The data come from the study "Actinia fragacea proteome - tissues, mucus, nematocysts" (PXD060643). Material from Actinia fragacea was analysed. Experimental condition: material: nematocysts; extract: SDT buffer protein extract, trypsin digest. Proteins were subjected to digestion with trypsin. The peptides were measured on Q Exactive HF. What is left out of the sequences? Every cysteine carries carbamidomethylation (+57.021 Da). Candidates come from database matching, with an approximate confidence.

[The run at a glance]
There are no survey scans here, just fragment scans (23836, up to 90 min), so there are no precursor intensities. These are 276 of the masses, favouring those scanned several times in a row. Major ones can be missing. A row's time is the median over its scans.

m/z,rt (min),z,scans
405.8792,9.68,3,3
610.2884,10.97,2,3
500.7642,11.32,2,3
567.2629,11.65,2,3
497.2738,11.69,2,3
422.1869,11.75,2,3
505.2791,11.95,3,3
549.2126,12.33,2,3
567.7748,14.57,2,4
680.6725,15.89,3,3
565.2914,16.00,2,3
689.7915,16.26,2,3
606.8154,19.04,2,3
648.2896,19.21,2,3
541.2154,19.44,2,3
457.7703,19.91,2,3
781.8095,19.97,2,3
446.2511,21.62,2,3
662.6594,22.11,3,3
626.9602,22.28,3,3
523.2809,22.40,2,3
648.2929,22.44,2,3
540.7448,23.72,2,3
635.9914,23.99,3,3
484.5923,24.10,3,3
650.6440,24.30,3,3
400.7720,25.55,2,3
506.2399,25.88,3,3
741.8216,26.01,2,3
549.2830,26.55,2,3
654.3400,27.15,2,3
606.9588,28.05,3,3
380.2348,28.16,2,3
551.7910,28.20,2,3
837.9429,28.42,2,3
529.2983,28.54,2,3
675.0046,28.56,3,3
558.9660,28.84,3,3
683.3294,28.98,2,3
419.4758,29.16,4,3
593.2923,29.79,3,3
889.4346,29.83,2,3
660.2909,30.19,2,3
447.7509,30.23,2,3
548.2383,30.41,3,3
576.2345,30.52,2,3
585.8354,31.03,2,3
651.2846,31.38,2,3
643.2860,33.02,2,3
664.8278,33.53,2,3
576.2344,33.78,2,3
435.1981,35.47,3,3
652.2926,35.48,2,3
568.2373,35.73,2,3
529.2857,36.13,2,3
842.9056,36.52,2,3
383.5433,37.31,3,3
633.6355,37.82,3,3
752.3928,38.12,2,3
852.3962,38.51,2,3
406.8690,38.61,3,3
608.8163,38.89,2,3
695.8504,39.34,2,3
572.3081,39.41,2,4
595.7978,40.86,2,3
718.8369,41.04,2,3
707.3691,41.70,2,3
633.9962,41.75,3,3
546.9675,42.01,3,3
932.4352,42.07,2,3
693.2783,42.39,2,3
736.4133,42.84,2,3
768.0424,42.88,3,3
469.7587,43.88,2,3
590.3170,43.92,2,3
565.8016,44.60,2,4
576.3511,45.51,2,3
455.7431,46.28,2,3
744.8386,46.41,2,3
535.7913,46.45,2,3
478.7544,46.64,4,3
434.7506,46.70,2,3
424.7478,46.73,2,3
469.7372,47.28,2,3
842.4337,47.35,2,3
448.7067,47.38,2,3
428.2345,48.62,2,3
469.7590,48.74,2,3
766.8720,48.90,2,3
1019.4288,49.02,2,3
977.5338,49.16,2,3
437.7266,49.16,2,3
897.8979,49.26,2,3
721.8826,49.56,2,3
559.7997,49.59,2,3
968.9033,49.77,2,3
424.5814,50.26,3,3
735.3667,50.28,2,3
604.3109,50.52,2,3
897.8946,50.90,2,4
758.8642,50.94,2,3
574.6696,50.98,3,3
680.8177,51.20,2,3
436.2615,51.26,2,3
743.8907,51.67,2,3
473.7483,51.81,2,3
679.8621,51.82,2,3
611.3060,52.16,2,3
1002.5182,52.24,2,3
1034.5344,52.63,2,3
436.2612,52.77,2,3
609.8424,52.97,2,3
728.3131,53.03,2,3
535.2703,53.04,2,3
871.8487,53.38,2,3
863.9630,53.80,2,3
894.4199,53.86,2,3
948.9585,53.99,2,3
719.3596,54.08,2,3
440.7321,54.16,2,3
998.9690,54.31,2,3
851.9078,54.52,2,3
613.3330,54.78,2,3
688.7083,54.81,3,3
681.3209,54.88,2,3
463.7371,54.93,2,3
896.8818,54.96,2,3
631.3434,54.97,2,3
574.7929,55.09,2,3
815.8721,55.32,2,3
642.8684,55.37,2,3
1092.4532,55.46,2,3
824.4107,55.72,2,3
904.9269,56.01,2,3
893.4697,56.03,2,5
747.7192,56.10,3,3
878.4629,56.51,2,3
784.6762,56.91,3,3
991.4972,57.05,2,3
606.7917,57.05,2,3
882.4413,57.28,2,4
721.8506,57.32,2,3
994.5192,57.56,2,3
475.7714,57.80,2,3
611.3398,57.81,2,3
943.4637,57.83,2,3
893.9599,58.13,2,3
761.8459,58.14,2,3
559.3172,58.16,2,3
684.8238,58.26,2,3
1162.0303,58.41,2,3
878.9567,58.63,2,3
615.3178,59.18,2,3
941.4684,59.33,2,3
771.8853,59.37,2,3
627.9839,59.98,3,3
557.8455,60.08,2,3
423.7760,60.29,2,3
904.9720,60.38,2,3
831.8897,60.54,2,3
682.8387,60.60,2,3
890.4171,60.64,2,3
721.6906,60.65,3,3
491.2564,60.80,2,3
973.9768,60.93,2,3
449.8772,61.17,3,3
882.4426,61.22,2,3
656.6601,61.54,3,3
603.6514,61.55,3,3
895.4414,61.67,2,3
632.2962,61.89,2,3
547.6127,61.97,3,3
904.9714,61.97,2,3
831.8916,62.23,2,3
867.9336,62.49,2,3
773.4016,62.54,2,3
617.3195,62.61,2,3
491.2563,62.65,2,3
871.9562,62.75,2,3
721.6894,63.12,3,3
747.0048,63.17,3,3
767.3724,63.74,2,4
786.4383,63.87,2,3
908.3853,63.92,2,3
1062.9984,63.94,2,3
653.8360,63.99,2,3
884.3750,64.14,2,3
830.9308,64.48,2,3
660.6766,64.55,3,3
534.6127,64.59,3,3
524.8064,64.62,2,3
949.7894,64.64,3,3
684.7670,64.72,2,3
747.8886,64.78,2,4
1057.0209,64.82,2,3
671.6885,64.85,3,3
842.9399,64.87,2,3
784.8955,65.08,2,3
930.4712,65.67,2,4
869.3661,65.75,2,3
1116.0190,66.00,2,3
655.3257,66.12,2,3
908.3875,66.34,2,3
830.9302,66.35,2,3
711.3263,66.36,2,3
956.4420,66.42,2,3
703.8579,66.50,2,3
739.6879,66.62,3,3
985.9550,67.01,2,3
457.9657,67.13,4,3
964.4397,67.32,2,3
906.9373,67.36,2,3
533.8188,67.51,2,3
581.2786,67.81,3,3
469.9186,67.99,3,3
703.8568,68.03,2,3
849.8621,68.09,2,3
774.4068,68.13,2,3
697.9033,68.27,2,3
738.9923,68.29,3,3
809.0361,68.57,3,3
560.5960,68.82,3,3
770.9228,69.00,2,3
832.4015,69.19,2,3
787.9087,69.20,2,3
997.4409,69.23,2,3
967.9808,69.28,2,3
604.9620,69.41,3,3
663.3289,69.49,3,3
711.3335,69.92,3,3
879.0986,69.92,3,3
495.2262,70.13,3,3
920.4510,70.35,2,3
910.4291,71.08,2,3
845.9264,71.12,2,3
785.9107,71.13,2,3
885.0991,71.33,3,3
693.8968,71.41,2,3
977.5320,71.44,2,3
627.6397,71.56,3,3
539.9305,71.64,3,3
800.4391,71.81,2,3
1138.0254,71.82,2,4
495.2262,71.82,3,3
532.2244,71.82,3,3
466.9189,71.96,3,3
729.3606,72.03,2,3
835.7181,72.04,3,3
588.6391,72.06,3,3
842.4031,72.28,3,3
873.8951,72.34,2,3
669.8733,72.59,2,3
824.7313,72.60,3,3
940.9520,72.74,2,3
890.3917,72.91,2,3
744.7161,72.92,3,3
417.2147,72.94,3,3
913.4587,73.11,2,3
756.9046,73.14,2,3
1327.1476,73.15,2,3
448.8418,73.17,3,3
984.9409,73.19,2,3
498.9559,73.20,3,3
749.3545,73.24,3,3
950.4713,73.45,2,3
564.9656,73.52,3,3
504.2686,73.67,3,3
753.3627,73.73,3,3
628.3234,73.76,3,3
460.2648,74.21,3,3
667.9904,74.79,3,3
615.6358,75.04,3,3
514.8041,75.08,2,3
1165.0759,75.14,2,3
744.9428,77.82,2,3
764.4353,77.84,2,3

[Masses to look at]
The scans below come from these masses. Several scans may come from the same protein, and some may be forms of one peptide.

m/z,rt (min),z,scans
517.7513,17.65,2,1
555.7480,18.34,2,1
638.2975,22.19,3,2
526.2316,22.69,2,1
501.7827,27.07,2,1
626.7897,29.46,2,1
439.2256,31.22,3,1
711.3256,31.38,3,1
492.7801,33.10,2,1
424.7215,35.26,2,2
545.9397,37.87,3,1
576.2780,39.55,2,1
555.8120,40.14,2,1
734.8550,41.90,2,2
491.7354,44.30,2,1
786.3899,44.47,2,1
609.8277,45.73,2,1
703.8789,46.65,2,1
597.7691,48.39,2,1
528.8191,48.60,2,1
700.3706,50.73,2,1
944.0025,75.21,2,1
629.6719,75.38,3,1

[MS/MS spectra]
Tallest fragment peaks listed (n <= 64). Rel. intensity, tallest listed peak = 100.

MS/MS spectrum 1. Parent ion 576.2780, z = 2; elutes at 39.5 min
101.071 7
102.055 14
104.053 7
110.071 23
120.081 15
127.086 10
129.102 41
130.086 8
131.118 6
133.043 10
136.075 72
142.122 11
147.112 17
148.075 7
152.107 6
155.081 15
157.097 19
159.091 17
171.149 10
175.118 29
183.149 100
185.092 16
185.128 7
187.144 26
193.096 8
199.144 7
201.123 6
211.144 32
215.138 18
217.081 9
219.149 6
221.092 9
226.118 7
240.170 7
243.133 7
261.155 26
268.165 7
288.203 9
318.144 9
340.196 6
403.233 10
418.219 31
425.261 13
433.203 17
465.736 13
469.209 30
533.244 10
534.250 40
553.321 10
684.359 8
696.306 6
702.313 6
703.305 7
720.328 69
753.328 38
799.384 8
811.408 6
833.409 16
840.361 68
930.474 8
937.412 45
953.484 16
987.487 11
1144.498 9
Fragment matches: 136.08 -> imm. Y, 159.09 -> imm. W, 175.12 -> y1, 187.14 -> a2, 215.14 -> b2, 418.22 -> y3, 469.21 -> y8^2, 533.24 -> y4, 696.31 -> y5, 753.33 -> y6, 840.36 -> y7, 937.41 -> y8
Best hit: LTPSGYDWGR (prob. 0.99)
From: Pre-mRNA-processing-splicing factor 8 (LOC116305004, A0A6P8IXB1, Actinia tenebrosa)

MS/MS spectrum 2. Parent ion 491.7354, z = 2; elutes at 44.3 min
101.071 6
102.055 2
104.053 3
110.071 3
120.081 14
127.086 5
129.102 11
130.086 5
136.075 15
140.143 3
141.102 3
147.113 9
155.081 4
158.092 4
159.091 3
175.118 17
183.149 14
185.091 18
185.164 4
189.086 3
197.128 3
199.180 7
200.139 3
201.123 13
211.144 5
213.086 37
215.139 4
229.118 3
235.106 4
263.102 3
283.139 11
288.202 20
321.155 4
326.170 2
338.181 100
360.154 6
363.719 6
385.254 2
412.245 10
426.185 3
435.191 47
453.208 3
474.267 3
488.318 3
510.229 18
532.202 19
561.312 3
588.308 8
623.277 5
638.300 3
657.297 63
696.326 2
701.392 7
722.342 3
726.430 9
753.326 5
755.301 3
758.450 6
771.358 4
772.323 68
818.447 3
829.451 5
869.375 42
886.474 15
Fragment matches: 120.08 -> imm. F, 136.08 -> imm. Y, 158.09 -> y1-NH3, 175.12 -> y1, 183.15 -> a2, 185.09 -> int. PD-CO, 211.14 -> b2, 213.09 -> int. PD, 235.11 -> int. DF-CO, 263.10 -> int. DF, 321.16 -> y2-NH3, 326.17 -> b3, 338.18 -> y2, 360.15 -> int. PDF, 426.19 -> y7-H2O^2, 435.19 -> y7^2, 453.21 -> y3, 510.23 -> y4, 532.20 -> int. PDFGD, 657.30 -> y5, 755.30 -> y6-NH3, 772.32 -> y6, 869.38 -> y7
Best hit: IPDFGDYR (prob. 0.99)
From: Cytochrome b-c1 complex subunit Rieske, mitochondrial (LOC116300614, A0A6P8IF78, Actinia tenebrosa)

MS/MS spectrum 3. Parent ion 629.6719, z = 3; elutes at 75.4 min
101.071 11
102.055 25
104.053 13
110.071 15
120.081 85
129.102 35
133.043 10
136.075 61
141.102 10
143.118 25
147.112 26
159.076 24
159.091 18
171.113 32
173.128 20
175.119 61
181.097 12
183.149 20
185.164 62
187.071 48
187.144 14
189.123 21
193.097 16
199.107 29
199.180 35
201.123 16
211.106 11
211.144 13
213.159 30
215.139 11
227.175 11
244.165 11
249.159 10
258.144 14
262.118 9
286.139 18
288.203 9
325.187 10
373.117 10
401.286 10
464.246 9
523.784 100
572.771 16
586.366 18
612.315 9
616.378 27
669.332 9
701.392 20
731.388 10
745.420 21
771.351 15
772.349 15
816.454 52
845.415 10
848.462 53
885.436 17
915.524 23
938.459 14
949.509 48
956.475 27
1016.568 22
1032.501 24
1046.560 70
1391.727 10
Fragment matches: 101.07 -> imm. Q, 102.06 -> imm. E, 120.08 -> imm. F, 159.08 -> a2, 175.12 -> y1, 187.07 -> b2, 258.14 -> a3, 286.14 -> b3, 288.20 -> y2, 325.19 -> int. PLN, 401.29 -> y3, 616.38 -> y5, 745.42 -> y6, 816.45 -> y7, 915.52 -> y8, 1016.57 -> y9, 1391.73 -> y12
Best hit: DAVPLNNFTVAESQILR (prob. 0.99)
From: non-specific serine/threonine protein kinase (LOC116299811, A0A6P8IEL8, Actinia tenebrosa)
Probably co-isolated: VIPTFDALNLR (2+), giving 213.16 -> b2, 586.37 -> y5, 701.39 -> y6, 848.46 -> y7, 949.51 -> y8, 1046.56 -> y9

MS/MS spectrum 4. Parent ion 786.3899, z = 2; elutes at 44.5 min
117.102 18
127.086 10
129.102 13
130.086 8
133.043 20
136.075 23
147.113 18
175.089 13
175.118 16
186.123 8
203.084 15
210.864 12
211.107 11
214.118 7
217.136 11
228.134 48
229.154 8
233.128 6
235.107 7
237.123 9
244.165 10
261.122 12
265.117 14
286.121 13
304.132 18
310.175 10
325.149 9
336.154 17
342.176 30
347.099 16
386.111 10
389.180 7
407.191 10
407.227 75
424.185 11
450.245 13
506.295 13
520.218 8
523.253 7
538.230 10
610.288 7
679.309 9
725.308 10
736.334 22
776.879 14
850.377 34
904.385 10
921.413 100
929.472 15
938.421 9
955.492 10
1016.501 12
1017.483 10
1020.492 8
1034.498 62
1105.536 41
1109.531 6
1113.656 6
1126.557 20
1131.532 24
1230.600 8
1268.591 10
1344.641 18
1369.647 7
Fragment matches: 129.10 -> y1-H2O, 130.09 -> y1-NH3, 136.08 -> imm. Y, 147.11 -> y1, 211.11 -> b2-NH3, 228.13 -> b2, 310.18 -> y2, 325.15 -> b3-NH3, 342.18 -> b3, 407.23 -> y3, 424.19 -> int. PYY, 506.30 -> y4, 523.25 -> int. PYYV, 929.47 -> y7, 1016.50 -> y8, 1131.53 -> y9, 1230.60 -> y10, 1344.64 -> y11
Best hit: VQNVDSPYYVPYK (prob. 0.99)
From: Adhesive plaque matrix protein 2-like (LOC116300819, A0A6P8IG08, Actinia tenebrosa)

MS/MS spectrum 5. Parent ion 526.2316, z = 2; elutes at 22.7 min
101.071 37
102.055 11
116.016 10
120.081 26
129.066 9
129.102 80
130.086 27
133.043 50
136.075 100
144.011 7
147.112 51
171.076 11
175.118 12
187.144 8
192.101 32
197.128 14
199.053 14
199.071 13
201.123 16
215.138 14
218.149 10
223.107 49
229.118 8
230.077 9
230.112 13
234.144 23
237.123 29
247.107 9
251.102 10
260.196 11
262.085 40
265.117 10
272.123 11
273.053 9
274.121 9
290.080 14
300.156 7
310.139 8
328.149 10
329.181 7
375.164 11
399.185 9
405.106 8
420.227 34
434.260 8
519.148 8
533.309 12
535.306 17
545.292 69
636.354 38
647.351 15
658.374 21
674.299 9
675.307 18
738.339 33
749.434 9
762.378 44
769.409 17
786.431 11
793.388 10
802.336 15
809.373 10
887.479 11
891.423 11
Fragment matches: 102.06 -> imm. E, 129.10 -> y1-H2O, 130.09 -> y1-NH3, 133.04 -> a1, 147.11 -> y1, 260.20 -> y2, 262.09 -> a2, 290.08 -> b2, 405.11 -> b3, 420.23 -> y3, 519.15 -> b4, 533.31 -> y4, 647.35 -> y5, 762.38 -> y6, 891.42 -> y7
Best hit: CEDNICIK (prob. 0.99)
From: Adhesive plaque matrix protein 2-like (LOC116300819, A0A6P8IG08, Actinia tenebrosa)
Probably co-isolated: YTQLPTEAK (2+), giving 218.15 -> y2, 265.12 -> b2, 545.29 -> y5, 658.37 -> y6, 786.43 -> y7, 887.48 -> y8

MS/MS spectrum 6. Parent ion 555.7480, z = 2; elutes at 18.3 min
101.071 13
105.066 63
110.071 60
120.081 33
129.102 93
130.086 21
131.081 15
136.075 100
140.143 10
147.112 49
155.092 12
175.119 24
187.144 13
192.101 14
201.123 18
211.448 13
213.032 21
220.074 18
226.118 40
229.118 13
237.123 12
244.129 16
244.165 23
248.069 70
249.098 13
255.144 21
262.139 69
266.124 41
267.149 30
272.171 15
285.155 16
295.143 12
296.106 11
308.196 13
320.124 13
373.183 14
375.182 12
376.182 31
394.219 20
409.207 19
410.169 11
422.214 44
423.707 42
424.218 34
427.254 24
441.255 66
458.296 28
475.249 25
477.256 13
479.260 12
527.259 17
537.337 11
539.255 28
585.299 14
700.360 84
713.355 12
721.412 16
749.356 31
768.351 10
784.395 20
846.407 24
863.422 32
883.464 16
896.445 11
Fragment matches: 101.07 -> imm. Q, 129.10 -> y1-H2O, 130.09 -> y1-NH3, 136.08 -> imm. Y, 147.11 -> y1, 220.07 -> a2, 244.13 -> y2-H2O, 248.07 -> b2, 262.14 -> y2, 376.18 -> y3, 475.25 -> y4, 585.30 -> y5-H2O, 700.36 -> y6, 863.42 -> y7
Best hit: SCYPQVNDK (prob. 0.99)
From: Uncharacterized protein LOC116303283 isoform X1 (LOC116303283, A0A6P8IP50, Actinia tenebrosa)

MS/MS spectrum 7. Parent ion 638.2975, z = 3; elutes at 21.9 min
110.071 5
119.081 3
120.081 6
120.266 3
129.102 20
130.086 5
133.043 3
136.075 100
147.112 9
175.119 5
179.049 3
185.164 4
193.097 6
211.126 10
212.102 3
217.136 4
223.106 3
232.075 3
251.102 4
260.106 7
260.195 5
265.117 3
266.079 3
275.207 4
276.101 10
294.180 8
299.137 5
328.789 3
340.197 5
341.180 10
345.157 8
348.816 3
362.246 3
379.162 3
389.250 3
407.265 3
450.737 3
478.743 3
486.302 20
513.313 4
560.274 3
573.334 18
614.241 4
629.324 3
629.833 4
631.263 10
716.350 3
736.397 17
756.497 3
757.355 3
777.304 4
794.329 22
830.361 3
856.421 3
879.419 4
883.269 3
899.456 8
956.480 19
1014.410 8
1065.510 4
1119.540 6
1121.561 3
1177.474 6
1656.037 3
Fragment matches: 129.10 -> y1-H2O, 130.09 -> y1-NH3, 136.08 -> imm. Y, 147.11 -> y1, 212.10 -> int. PN, 223.11 -> int. YS-CO, 251.10 -> int. YS, 275.21 -> y2, 340.20 -> int. PNK, 389.25 -> y3, 478.74 -> y8^2, 486.30 -> y4, 560.27 -> y9^2, 573.33 -> y5, 614.24 -> b6-NH3, 631.26 -> b6, 736.40 -> y6, 777.30 -> b7-NH3, 794.33 -> b7, 899.46 -> y7, 956.48 -> y8, 1014.41 -> b9, 1119.54 -> y9, 1177.47 -> b10
Best hit: KEDNSGYYGYYSPNKK (prob. 0.99)
From: Uncharacterized protein LOC116287621 (LOC116287621, A0A6P8HCB9, Actinia tenebrosa)

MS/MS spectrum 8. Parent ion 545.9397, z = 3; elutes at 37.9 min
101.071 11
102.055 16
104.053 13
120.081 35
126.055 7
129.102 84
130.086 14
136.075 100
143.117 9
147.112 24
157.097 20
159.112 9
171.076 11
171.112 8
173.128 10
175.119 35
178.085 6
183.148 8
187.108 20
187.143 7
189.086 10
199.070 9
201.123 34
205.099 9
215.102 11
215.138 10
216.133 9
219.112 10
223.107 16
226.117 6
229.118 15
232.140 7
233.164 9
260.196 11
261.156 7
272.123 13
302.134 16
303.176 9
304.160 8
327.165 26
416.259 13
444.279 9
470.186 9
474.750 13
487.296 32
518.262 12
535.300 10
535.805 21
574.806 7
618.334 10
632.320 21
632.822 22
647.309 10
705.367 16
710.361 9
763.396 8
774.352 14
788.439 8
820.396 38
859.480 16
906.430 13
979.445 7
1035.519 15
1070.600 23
Fragment matches: 101.07 -> imm. Q, 102.06 -> a1, 104.05 -> imm. M, 175.12 -> y1, 189.09 -> a2, 199.07 -> b2-H2O, 272.12 -> int. GVD, 303.18 -> y2, 416.26 -> y3, 470.19 -> b5-H2O, 474.75 -> y8^2, 487.30 -> y4, 518.26 -> y9^2, 574.81 -> y10^2, 618.33 -> y5, 632.32 -> y11^2, 632.82 -> y11^2+i, 705.37 -> y6, 710.36 -> y13^2, 820.40 -> y7, 1035.52 -> y9
Best hit: ESGVDLSKDSMALQR (prob. 0.99)
From: Stress-70 protein, mitochondrial-like (LOC116296580, A0A6P8HYV7, Actinia tenebrosa)

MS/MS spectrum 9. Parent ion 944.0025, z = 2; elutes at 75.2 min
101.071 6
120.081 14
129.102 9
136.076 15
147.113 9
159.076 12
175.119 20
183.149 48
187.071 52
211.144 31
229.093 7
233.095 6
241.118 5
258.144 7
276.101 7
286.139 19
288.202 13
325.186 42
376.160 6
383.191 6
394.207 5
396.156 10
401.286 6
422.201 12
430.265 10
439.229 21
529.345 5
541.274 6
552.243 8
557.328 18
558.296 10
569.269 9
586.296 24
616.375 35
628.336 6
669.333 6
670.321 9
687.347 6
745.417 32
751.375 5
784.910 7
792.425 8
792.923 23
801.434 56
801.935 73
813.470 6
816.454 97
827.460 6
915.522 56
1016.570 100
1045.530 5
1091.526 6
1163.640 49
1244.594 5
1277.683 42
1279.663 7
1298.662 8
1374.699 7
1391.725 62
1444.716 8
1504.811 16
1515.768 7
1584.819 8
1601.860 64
Same neutral mass as scan 3, at another charge and at about the same time. The peaks in common include that scan's y2, y3, y5, y6, y7, y8, y9 and y12.
Fragment matches: 101.07 -> imm. Q, 120.08 -> imm. F, 159.08 -> a2, 175.12 -> y1, 183.15 -> int. PL-CO, 187.07 -> b2, 211.14 -> int. PL, 229.09 -> int. NN, 258.14 -> a3, 286.14 -> b3, 288.20 -> y2, 325.19 -> int. PLN, 376.16 -> int. NNF, 383.19 -> b4, 401.29 -> y3, 439.23 -> int. PLNN, 529.35 -> y4, 586.30 -> int. PLNNF, 616.38 -> y5, 687.35 -> int. PLNNFT, 745.42 -> y6, 792.43 -> y14-H2O^2, 792.92 -> y14-NH3^2, 801.43 -> y14^2, 801.94 -> y14^2+i, 816.45 -> y7, 915.52 -> y8, 1016.57 -> y9, 1163.64 -> y10, 1277.68 -> y11, 1374.70 -> y12-NH3, 1391.73 -> y12, 1504.81 -> y13, 1601.86 -> y14
Best hit: DAVPLNNFTVAESQILR (prob. 0.99)
From: non-specific serine/threonine protein kinase (LOC116299811, A0A6P8IEL8, Actinia tenebrosa)

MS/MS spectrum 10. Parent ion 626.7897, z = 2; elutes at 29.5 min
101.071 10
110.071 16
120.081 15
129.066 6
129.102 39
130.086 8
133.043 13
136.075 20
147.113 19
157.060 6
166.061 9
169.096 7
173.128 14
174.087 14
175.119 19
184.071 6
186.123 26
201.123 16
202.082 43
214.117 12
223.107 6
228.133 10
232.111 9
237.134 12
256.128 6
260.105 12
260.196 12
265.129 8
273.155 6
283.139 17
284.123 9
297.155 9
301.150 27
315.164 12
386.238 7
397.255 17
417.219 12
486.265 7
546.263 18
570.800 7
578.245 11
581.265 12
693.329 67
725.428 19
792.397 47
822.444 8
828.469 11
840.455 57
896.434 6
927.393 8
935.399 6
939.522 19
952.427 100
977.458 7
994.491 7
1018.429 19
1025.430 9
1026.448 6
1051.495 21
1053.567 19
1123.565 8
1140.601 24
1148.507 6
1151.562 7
Fragment matches: 101.07 -> imm. Q, 120.08 -> imm. F, 133.04 -> imm. C(cam), 174.09 -> a2, 175.12 -> y1, 184.07 -> b2-H2O, 202.08 -> b2, 232.11 -> int. VC-CO, 260.11 -> int. VC, 273.16 -> a3, 283.14 -> b3-H2O, 284.12 -> b3-NH3, 301.15 -> b3, 417.22 -> y3, 546.26 -> y4, 693.33 -> y5, 792.40 -> y6, 935.40 -> y7-NH3, 952.43 -> y7, 1051.50 -> y8
Best hit: NSVCVFEQNR (prob. 0.99)
From: Amine oxidase (LOC116308554, A0A6P8JAX2, Actinia tenebrosa)

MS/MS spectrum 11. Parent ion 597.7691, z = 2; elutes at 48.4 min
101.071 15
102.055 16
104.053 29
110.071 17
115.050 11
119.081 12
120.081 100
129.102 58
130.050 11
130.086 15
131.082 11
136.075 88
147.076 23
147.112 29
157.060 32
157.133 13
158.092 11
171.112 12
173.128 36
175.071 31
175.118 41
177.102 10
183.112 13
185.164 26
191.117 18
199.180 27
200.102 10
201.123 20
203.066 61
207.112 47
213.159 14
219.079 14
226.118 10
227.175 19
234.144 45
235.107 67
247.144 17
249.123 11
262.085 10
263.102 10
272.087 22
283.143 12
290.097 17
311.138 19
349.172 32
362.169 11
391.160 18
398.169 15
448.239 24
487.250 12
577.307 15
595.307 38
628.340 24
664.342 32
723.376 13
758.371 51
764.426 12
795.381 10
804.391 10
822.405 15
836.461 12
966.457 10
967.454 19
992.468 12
Fragment matches: 120.08 -> imm. F, 129.10 -> y1-H2O, 130.09 -> y1-NH3, 136.08 -> imm. Y, 147.11 -> y1, 175.07 -> a2, 203.07 -> b2, 234.14 -> y2, 272.09 -> b3-H2O, 290.10 -> b3, 349.17 -> y3, 362.17 -> int. FVD, 398.17 -> int. SFY, 448.24 -> y4, 595.31 -> y5, 758.37 -> y6, 992.47 -> y8
Best hit: SDSFYFVDSK (prob. 0.99)
From: Protein unc-119 homolog B-like (LOC116308027, A0A6P8J2M3, Actinia tenebrosa)

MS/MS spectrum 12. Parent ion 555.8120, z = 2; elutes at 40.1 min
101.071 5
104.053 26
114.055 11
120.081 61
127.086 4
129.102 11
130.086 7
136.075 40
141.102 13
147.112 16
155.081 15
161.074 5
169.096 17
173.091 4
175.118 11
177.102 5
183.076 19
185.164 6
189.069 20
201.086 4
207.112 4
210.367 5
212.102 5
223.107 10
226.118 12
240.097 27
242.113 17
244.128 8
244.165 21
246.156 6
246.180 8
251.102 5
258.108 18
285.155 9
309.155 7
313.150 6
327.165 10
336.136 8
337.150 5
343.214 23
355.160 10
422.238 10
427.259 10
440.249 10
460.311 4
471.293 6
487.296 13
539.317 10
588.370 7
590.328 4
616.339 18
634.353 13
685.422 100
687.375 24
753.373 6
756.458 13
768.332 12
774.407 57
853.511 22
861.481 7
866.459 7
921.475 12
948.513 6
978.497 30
Fragment matches: 114.06 -> b1, 129.10 -> y1-H2O, 130.09 -> y1-NH3, 147.11 -> y1, 173.09 -> a2, 183.08 -> b2-H2O, 201.09 -> b2, 226.12 -> int. GPA, 240.10 -> b3-H2O, 242.11 -> int. SGP, 246.18 -> y2, 258.11 -> b3, 313.15 -> int. SGPA, 327.17 -> a4, 337.15 -> b4-H2O, 343.21 -> y7^2, 355.16 -> b4, 427.26 -> y9^2, 440.25 -> int. PGATI, 460.31 -> y4, 539.32 -> int. PGATIV, 588.37 -> y6, 685.42 -> y7, 756.46 -> y8, 853.51 -> y9
Best hit: (ac)-ASGPAPGATIVK (prob. 0.99)
From: non-specific serine/threonine protein kinase (LOC116299811, A0A6P8IEL8, Actinia tenebrosa)
Probably co-isolated: MGFSAEQIAR (2+), giving 175.12 -> y1, 189.07 -> b2, 246.16 -> y2, 336.14 -> b3, 487.30 -> y4, 616.34 -> y5, 687.38 -> y6, 774.41 -> y7, 921.48 -> y8, 978.50 -> y9

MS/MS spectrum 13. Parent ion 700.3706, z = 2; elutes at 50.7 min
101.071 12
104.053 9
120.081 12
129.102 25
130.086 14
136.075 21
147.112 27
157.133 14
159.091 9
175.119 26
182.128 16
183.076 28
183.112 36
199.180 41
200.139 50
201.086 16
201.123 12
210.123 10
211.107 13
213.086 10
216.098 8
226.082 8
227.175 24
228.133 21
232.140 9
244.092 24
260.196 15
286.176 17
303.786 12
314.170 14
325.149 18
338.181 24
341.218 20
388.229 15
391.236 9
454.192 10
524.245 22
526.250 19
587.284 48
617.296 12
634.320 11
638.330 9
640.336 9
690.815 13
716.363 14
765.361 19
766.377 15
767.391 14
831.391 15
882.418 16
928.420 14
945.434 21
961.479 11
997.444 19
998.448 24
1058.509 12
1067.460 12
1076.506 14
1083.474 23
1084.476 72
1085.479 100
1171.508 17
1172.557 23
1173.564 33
Fragment matches: 129.10 -> y1-H2O, 130.09 -> y1-NH3, 147.11 -> y1, 199.18 -> a2, 227.18 -> b2, 260.20 -> y2, 587.28 -> y10^2, 961.48 -> y8, 1076.51 -> y9, 1173.56 -> y10
Best hit: LLPDNSEEELLK (prob. 0.95)
From: Inverted formin-2-like (LOC116295681, A0A6P8HVP4, Actinia tenebrosa)

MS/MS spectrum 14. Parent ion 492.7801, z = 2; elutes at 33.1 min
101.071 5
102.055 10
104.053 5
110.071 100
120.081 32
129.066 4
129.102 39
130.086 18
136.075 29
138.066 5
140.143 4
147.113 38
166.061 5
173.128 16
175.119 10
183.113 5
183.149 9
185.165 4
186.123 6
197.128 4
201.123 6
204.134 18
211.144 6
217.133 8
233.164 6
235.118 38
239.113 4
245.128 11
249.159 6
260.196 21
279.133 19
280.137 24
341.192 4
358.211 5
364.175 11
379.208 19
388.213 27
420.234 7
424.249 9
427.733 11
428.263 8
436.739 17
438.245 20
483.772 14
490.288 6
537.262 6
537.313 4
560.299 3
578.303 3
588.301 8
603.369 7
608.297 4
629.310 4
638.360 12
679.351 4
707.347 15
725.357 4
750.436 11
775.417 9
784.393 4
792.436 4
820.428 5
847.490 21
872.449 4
Fragment matches: 102.06 -> imm. E, 110.07 -> imm. H, 120.08 -> imm. F, 129.10 -> y1-H2O, 130.09 -> y1-NH3, 147.11 -> y1, 217.13 -> int. PF-CO, 235.12 -> b2, 245.13 -> int. PF, 260.20 -> y2, 358.21 -> int. PFL, 364.18 -> b3-H2O, 424.25 -> y7^2, 483.77 -> precursor-H2O^2, 490.29 -> y4, 578.30 -> b5-H2O, 588.30 -> int. PFLTE, 603.37 -> y5, 707.35 -> b6-H2O, 725.36 -> b6, 750.44 -> y6, 820.43 -> b7-H2O, 847.49 -> y7
Best hit: HPFLTELK (prob. 0.99)
From: non-specific serine/threonine protein kinase (LOC116299811, A0A6P8IEL8, Actinia tenebrosa)

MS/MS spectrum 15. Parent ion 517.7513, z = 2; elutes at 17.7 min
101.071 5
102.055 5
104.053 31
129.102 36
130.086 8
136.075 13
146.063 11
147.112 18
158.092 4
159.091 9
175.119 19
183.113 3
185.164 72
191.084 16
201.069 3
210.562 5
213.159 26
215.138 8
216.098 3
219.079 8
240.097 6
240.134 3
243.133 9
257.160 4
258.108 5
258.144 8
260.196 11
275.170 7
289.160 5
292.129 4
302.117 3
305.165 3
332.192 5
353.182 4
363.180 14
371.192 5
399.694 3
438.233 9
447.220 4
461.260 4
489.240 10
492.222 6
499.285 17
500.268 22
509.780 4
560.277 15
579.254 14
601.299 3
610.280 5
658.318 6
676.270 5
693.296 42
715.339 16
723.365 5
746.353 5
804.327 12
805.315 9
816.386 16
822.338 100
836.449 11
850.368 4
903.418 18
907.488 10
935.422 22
Fragment matches: 102.06 -> imm. E, 104.05 -> imm. M, 158.09 -> y1-NH3, 175.12 -> y1, 185.16 -> a2, 213.16 -> b2, 215.14 -> int. LE-CO, 243.13 -> int. LE, 363.18 -> y3, 438.23 -> b4-H2O, 492.22 -> y4, 579.25 -> y5, 676.27 -> y6-NH3, 693.30 -> y6, 804.33 -> y7-H2O, 805.32 -> y7-NH3, 822.34 -> y7, 935.42 -> y8
Best hit: VLENSEGMR (prob. 0.99)
From: Stress-70 protein, mitochondrial-like (LOC116296580, A0A6P8HYV7, Actinia tenebrosa)

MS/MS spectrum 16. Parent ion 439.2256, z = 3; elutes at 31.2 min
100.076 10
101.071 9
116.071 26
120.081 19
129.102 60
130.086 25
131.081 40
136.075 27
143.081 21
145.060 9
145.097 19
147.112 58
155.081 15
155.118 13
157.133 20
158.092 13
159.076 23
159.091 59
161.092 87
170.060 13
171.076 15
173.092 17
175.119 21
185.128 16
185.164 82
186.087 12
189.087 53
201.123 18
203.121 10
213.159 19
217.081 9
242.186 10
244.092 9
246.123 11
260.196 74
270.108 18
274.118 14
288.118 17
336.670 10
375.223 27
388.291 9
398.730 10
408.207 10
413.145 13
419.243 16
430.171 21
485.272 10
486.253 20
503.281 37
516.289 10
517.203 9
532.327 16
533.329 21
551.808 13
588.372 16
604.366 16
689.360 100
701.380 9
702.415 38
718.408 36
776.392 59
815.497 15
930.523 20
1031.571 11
Fragment matches: no assignments
Best hit: none found

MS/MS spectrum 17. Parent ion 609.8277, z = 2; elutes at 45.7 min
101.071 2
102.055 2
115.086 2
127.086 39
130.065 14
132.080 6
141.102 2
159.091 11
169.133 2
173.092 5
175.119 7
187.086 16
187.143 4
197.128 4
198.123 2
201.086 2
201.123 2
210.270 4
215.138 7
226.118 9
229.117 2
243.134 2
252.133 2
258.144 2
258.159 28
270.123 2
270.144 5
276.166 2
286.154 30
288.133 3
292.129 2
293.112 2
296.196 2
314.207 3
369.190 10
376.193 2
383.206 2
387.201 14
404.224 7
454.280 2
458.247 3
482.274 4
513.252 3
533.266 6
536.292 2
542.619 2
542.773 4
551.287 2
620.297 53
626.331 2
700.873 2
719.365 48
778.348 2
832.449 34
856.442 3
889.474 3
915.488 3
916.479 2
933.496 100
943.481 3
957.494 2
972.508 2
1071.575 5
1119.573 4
Fragment matches: 101.07 -> imm. Q, 102.06 -> imm. E, 159.09 -> imm. W, 175.12 -> y1, 187.14 -> int. TL-CO, 197.13 -> int. TL-H2O, 215.14 -> int. TL, 258.16 -> a2, 270.12 -> int. WT-H2O, 276.17 -> y2, 286.15 -> b2, 288.13 -> int. WT, 296.20 -> int. TLV-H2O, 314.21 -> int. TLV, 369.19 -> b3-H2O, 387.20 -> b3, 404.22 -> y3, 458.25 -> y8-H2O^2, 482.27 -> b4-H2O, 533.27 -> y4, 551.29 -> y9-H2O^2, 620.30 -> y5, 719.37 -> y6, 832.45 -> y7, 915.49 -> y8-H2O, 933.50 -> y8, 943.48 -> b8, 1119.57 -> y9
Best hit: VWTLVSEQTR (prob. 0.99)
From: Large ribosomal subunit protein uL15 (LOC116293850, A0A6P8HX90, Actinia tenebrosa)

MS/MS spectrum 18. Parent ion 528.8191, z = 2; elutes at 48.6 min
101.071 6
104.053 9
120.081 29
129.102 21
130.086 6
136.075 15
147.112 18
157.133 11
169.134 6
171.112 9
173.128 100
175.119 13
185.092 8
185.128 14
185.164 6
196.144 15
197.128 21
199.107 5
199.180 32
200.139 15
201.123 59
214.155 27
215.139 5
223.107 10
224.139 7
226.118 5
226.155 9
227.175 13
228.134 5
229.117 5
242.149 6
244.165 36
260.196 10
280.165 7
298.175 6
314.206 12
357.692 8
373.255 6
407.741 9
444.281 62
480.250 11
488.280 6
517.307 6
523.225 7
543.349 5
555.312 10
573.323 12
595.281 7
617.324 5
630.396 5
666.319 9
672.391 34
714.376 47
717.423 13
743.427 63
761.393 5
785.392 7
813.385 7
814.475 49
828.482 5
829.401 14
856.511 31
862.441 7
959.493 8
Fragment matches: 129.10 -> y1-H2O, 130.09 -> y1-NH3, 147.11 -> y1, 157.13 -> int. IA-CO, 171.11 -> int. AV, 173.13 -> a2, 185.09 -> int. PS, 185.13 -> int. IA, 199.18 -> int. LI-CO, 201.12 -> b2, 227.18 -> int. LI, 229.12 -> int. VE, 260.20 -> y2, 280.17 -> int. PSL-H2O, 298.18 -> int. PSL, 314.21 -> b3, 444.28 -> y4, 555.31 -> y5-H2O, 573.32 -> y5, 672.39 -> y6, 743.43 -> y7, 856.51 -> y8
Best hit: SLIAVEPSLK (prob. 0.99)
From: Protein FAM151A-like (LOC116290934, A0A6P8HDZ8, Actinia tenebrosa)

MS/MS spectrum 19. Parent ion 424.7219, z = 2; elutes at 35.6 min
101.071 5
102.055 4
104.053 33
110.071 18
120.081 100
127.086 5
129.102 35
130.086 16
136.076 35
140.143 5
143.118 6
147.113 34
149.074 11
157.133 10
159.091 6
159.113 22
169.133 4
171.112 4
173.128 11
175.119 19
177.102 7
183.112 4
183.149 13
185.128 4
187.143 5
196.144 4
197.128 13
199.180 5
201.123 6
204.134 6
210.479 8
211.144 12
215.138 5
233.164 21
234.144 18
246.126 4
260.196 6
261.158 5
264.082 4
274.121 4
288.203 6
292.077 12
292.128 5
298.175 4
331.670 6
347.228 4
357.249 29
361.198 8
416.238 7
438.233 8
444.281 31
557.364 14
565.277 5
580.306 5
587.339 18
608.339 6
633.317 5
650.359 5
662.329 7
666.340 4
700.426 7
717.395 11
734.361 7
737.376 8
Fragment matches: 104.05 -> imm. M, 129.10 -> y1-H2O, 130.09 -> y1-NH3, 147.11 -> y1, 234.14 -> y2, 264.08 -> a2, 292.08 -> b2, 298.18 -> int. PLS, 347.23 -> y3, 444.28 -> y4, 557.36 -> y5, 717.40 -> y6
Best hit: MCLPLSK (prob. 0.99)
From: Protein FAM151A-like (LOC116290934, A0A6P8HDZ8, Actinia tenebrosa)

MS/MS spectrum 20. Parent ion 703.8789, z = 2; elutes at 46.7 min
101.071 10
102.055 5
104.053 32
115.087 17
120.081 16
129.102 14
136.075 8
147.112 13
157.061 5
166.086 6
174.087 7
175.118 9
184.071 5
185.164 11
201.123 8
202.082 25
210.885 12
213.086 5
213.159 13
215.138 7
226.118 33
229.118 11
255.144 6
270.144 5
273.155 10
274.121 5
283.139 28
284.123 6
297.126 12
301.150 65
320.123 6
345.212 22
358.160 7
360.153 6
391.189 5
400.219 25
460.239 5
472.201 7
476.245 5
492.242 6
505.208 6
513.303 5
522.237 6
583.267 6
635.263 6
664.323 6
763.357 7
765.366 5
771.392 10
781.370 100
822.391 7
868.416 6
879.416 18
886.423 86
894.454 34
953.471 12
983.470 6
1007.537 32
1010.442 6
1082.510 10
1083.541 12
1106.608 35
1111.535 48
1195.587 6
Fragment matches: 102.06 -> imm. E, 129.10 -> y1-H2O, 136.08 -> imm. Y, 147.11 -> y1, 174.09 -> a2, 184.07 -> b2-H2O, 185.16 -> int. VI-CO, 202.08 -> b2, 213.16 -> int. VI, 273.16 -> a3, 283.14 -> b3-H2O, 284.12 -> b3-NH3, 301.15 -> b3, 391.19 -> y7^2, 400.22 -> b4, 472.20 -> int. PTGSE, 513.30 -> b5, 583.27 -> y5, 635.26 -> int. PTGSEY, 763.36 -> y7-H2O, 781.37 -> y7, 894.45 -> y8, 1007.54 -> y9, 1106.61 -> y10
Best hit: NSVVIIPTGSEYK (prob. 0.99)
From: 3-hydroxyanthranilate 3,4-dioxygenase (LOC116305843, A0A6P8IX06, Actinia tenebrosa)

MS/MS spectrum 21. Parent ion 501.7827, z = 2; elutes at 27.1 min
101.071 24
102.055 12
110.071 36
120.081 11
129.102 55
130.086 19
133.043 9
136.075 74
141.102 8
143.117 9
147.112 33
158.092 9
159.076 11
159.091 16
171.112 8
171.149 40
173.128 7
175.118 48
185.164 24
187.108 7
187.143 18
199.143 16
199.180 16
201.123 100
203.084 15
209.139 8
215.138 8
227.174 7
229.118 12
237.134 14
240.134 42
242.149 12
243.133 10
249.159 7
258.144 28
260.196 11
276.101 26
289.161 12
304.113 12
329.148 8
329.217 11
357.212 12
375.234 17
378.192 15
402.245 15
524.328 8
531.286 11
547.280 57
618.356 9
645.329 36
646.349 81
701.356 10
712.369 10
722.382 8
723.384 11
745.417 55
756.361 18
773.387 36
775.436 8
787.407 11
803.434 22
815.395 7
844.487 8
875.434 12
Fragment matches: 158.09 -> y1-NH3, 159.08 -> b2, 175.12 -> y1, 240.13 -> b3-H2O, 258.14 -> b3, 329.22 -> a4, 357.21 -> b4, 375.23 -> y3, 547.28 -> y5, 646.35 -> y6, 745.42 -> y7, 844.49 -> y8
Best hit: ASVVVGDVTR (prob. 0.99)
From: 3-hydroxyanthranilate 3,4-dioxygenase (LOC116305843, A0A6P8IX06, Actinia tenebrosa)

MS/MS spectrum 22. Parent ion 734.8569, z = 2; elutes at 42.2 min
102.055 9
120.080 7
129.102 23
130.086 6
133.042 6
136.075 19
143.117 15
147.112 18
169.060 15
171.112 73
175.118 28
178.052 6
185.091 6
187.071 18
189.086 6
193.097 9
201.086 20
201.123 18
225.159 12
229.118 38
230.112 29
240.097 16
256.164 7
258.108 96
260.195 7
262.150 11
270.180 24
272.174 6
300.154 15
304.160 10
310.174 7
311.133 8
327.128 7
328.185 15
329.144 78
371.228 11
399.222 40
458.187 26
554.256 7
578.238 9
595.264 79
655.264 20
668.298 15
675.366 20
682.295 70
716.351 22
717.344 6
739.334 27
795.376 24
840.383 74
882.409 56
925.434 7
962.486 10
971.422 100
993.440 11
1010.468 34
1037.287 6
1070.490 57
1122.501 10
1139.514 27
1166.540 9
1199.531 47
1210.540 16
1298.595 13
Fragment matches: 102.06 -> imm. E, 136.08 -> imm. Y, 143.12 -> a2, 171.11 -> b2, 175.12 -> y1, 262.15 -> y2, 270.18 -> b3, 300.15 -> int. AVE, 310.17 -> int. VEV-H2O, 328.19 -> int. VEV, 371.23 -> a4, 399.22 -> b4, 554.26 -> y4, 668.30 -> y5, 739.33 -> y6, 840.38 -> y7, 971.42 -> y8, 1070.49 -> y9, 1199.53 -> y10, 1298.60 -> y11
Best hit: VAVEVMTANYESR (prob. 0.99)
From: SRA stem-loop-interacting RNA-binding protein, mitochondrial-like (LOC116287010, A0A6P8GZ36, Actinia tenebrosa)

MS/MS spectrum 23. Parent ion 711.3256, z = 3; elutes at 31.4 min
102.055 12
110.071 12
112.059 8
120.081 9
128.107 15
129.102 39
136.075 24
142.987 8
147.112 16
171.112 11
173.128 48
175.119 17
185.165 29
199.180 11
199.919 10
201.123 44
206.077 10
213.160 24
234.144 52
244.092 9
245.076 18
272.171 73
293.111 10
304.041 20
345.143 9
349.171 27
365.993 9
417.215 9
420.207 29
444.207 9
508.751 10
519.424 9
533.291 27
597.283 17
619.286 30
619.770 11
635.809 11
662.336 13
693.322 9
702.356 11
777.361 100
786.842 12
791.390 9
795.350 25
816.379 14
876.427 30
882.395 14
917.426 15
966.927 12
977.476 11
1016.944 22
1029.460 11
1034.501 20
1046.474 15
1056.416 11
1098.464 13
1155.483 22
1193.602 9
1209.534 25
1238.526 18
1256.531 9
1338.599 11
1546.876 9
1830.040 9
Fragment matches: 102.06 -> imm. E, 110.07 -> imm. H, 129.10 -> y1-H2O, 147.11 -> y1, 173.13 -> a2, 201.12 -> b2, 234.14 -> y2, 244.09 -> int. DQ, 245.08 -> int. DE, 349.17 -> y3, 420.21 -> y4, 444.21 -> b4, 508.75 -> y10-H2O^2, 533.29 -> y5, 619.77 -> b12-H2O^2, 662.34 -> y6, 777.36 -> y7, 786.84 -> y15-NH3^2, 876.43 -> y8, 882.40 -> b8, 977.48 -> y9, 1016.94 -> y19^2, 1034.50 -> y10, 1098.46 -> b10, 1155.48 -> b11, 1238.53 -> b12-H2O, 1256.53 -> b12
Best hit: VTDQVHDSSEGTVDEIADSK (prob. 0.99)
From: non-specific serine/threonine protein kinase (LOC116299811, A0A6P8IEL8, Actinia tenebrosa)

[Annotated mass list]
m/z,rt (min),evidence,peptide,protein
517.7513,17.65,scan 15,VLENSEGMR,"Stress-70 protein, mitochondrial-like (A0A6P8HYV7)"
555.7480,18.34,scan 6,SCYPQVNDK,Uncharacterized protein LOC116303283 isoform X1 (A0A6P8IP50)
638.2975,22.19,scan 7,KEDNSGYYGYYSPNKK,Uncharacterized protein LOC116287621 (A0A6P8HCB9)
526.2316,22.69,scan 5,CEDNICIK,Adhesive plaque matrix protein 2-like (A0A6P8IG08)
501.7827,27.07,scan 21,ASVVVGDVTR,"3-hydroxyanthranilate 3,4-dioxygenase (A0A6P8IX06)"
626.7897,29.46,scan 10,NSVCVFEQNR,Amine oxidase (A0A6P8JAX2)
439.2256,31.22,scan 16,no label,-
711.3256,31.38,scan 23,VTDQVHDSSEGTVDEIADSK,non-specific serine/threonine protein kinase (A0A6P8IEL8)
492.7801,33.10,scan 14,HPFLTELK,non-specific serine/threonine protein kinase (A0A6P8IEL8)
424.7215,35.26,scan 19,MCLPLSK,Protein FAM151A-like (A0A6P8HDZ8)
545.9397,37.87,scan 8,ESGVDLSKDSMALQR,"Stress-70 protein, mitochondrial-like (A0A6P8HYV7)"
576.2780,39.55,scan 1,LTPSGYDWGR,Pre-mRNA-processing-splicing factor 8 (A0A6P8IXB1)
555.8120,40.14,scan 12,(ac)-ASGPAPGATIVK,non-specific serine/threonine protein kinase (A0A6P8IEL8)
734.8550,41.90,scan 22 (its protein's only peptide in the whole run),VAVEVMTANYESR,"SRA stem-loop-interacting RNA-binding protein, mitochondrial-like (A0A6P8GZ36) (rests on one peptide)"
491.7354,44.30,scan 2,IPDFGDYR,"Cytochrome b-c1 complex subunit Rieske, mitochondrial (A0A6P8IF78)"
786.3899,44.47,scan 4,VQNVDSPYYVPYK,Adhesive plaque matrix protein 2-like (A0A6P8IG08)
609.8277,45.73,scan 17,VWTLVSEQTR,Large ribosomal subunit protein uL15 (A0A6P8HX90)
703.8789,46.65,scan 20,NSVVIIPTGSEYK,"3-hydroxyanthranilate 3,4-dioxygenase (A0A6P8IX06)"
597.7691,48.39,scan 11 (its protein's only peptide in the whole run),SDSFYFVDSK,Protein unc-119 homolog B-like (A0A6P8J2M3) (rests on one peptide)
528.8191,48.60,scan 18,SLIAVEPSLK,Protein FAM151A-like (A0A6P8HDZ8)
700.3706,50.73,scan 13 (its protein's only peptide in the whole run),LLPDNSEEELLK,Inverted formin-2-like (A0A6P8HVP4) (rests on one peptide)
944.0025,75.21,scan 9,DAVPLNNFTVAESQILR,non-specific serine/threonine protein kinase (A0A6P8IEL8)
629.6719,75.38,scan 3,DAVPLNNFTVAESQILR,non-specific serine/threonine protein kinase (A0A6P8IEL8)

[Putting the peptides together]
- Scans 3, 9, 12, 14 and 23: 4 peptides of non-specific serine/threonine protein kinase (LOC116299811, A0A6P8IEL8, Actinia tenebrosa). These scans cover residues 2-13, 51-67, 109-128 and 191-198 of its 464 residues.
- Scans 4 and 5: 2 peptides of Adhesive plaque matrix protein 2-like (LOC116300819, A0A6P8IG08, Actinia tenebrosa). These scans cover residues 237-249 and 534-541 of its 613 residues.
- Scans 8 and 15: 2 peptides of Stress-70 protein, mitochondrial-like (LOC116296580, A0A6P8HYV7, Actinia tenebrosa). These scans cover residues 80-88 and 233-247 of its 626 residues.
- Scans 18 and 19: 2 peptides of Protein FAM151A-like (LOC116290934, A0A6P8HDZ8, Actinia tenebrosa). These scans cover residues 22-28 and 117-126 of its 512 residues.
- Scans 20 and 21: 2 peptides of 3-hydroxyanthranilate 3,4-dioxygenase (LOC116305843, A0A6P8IX06, Actinia tenebrosa). These scans cover residues 266-275 and 280-292 of its 312 residues.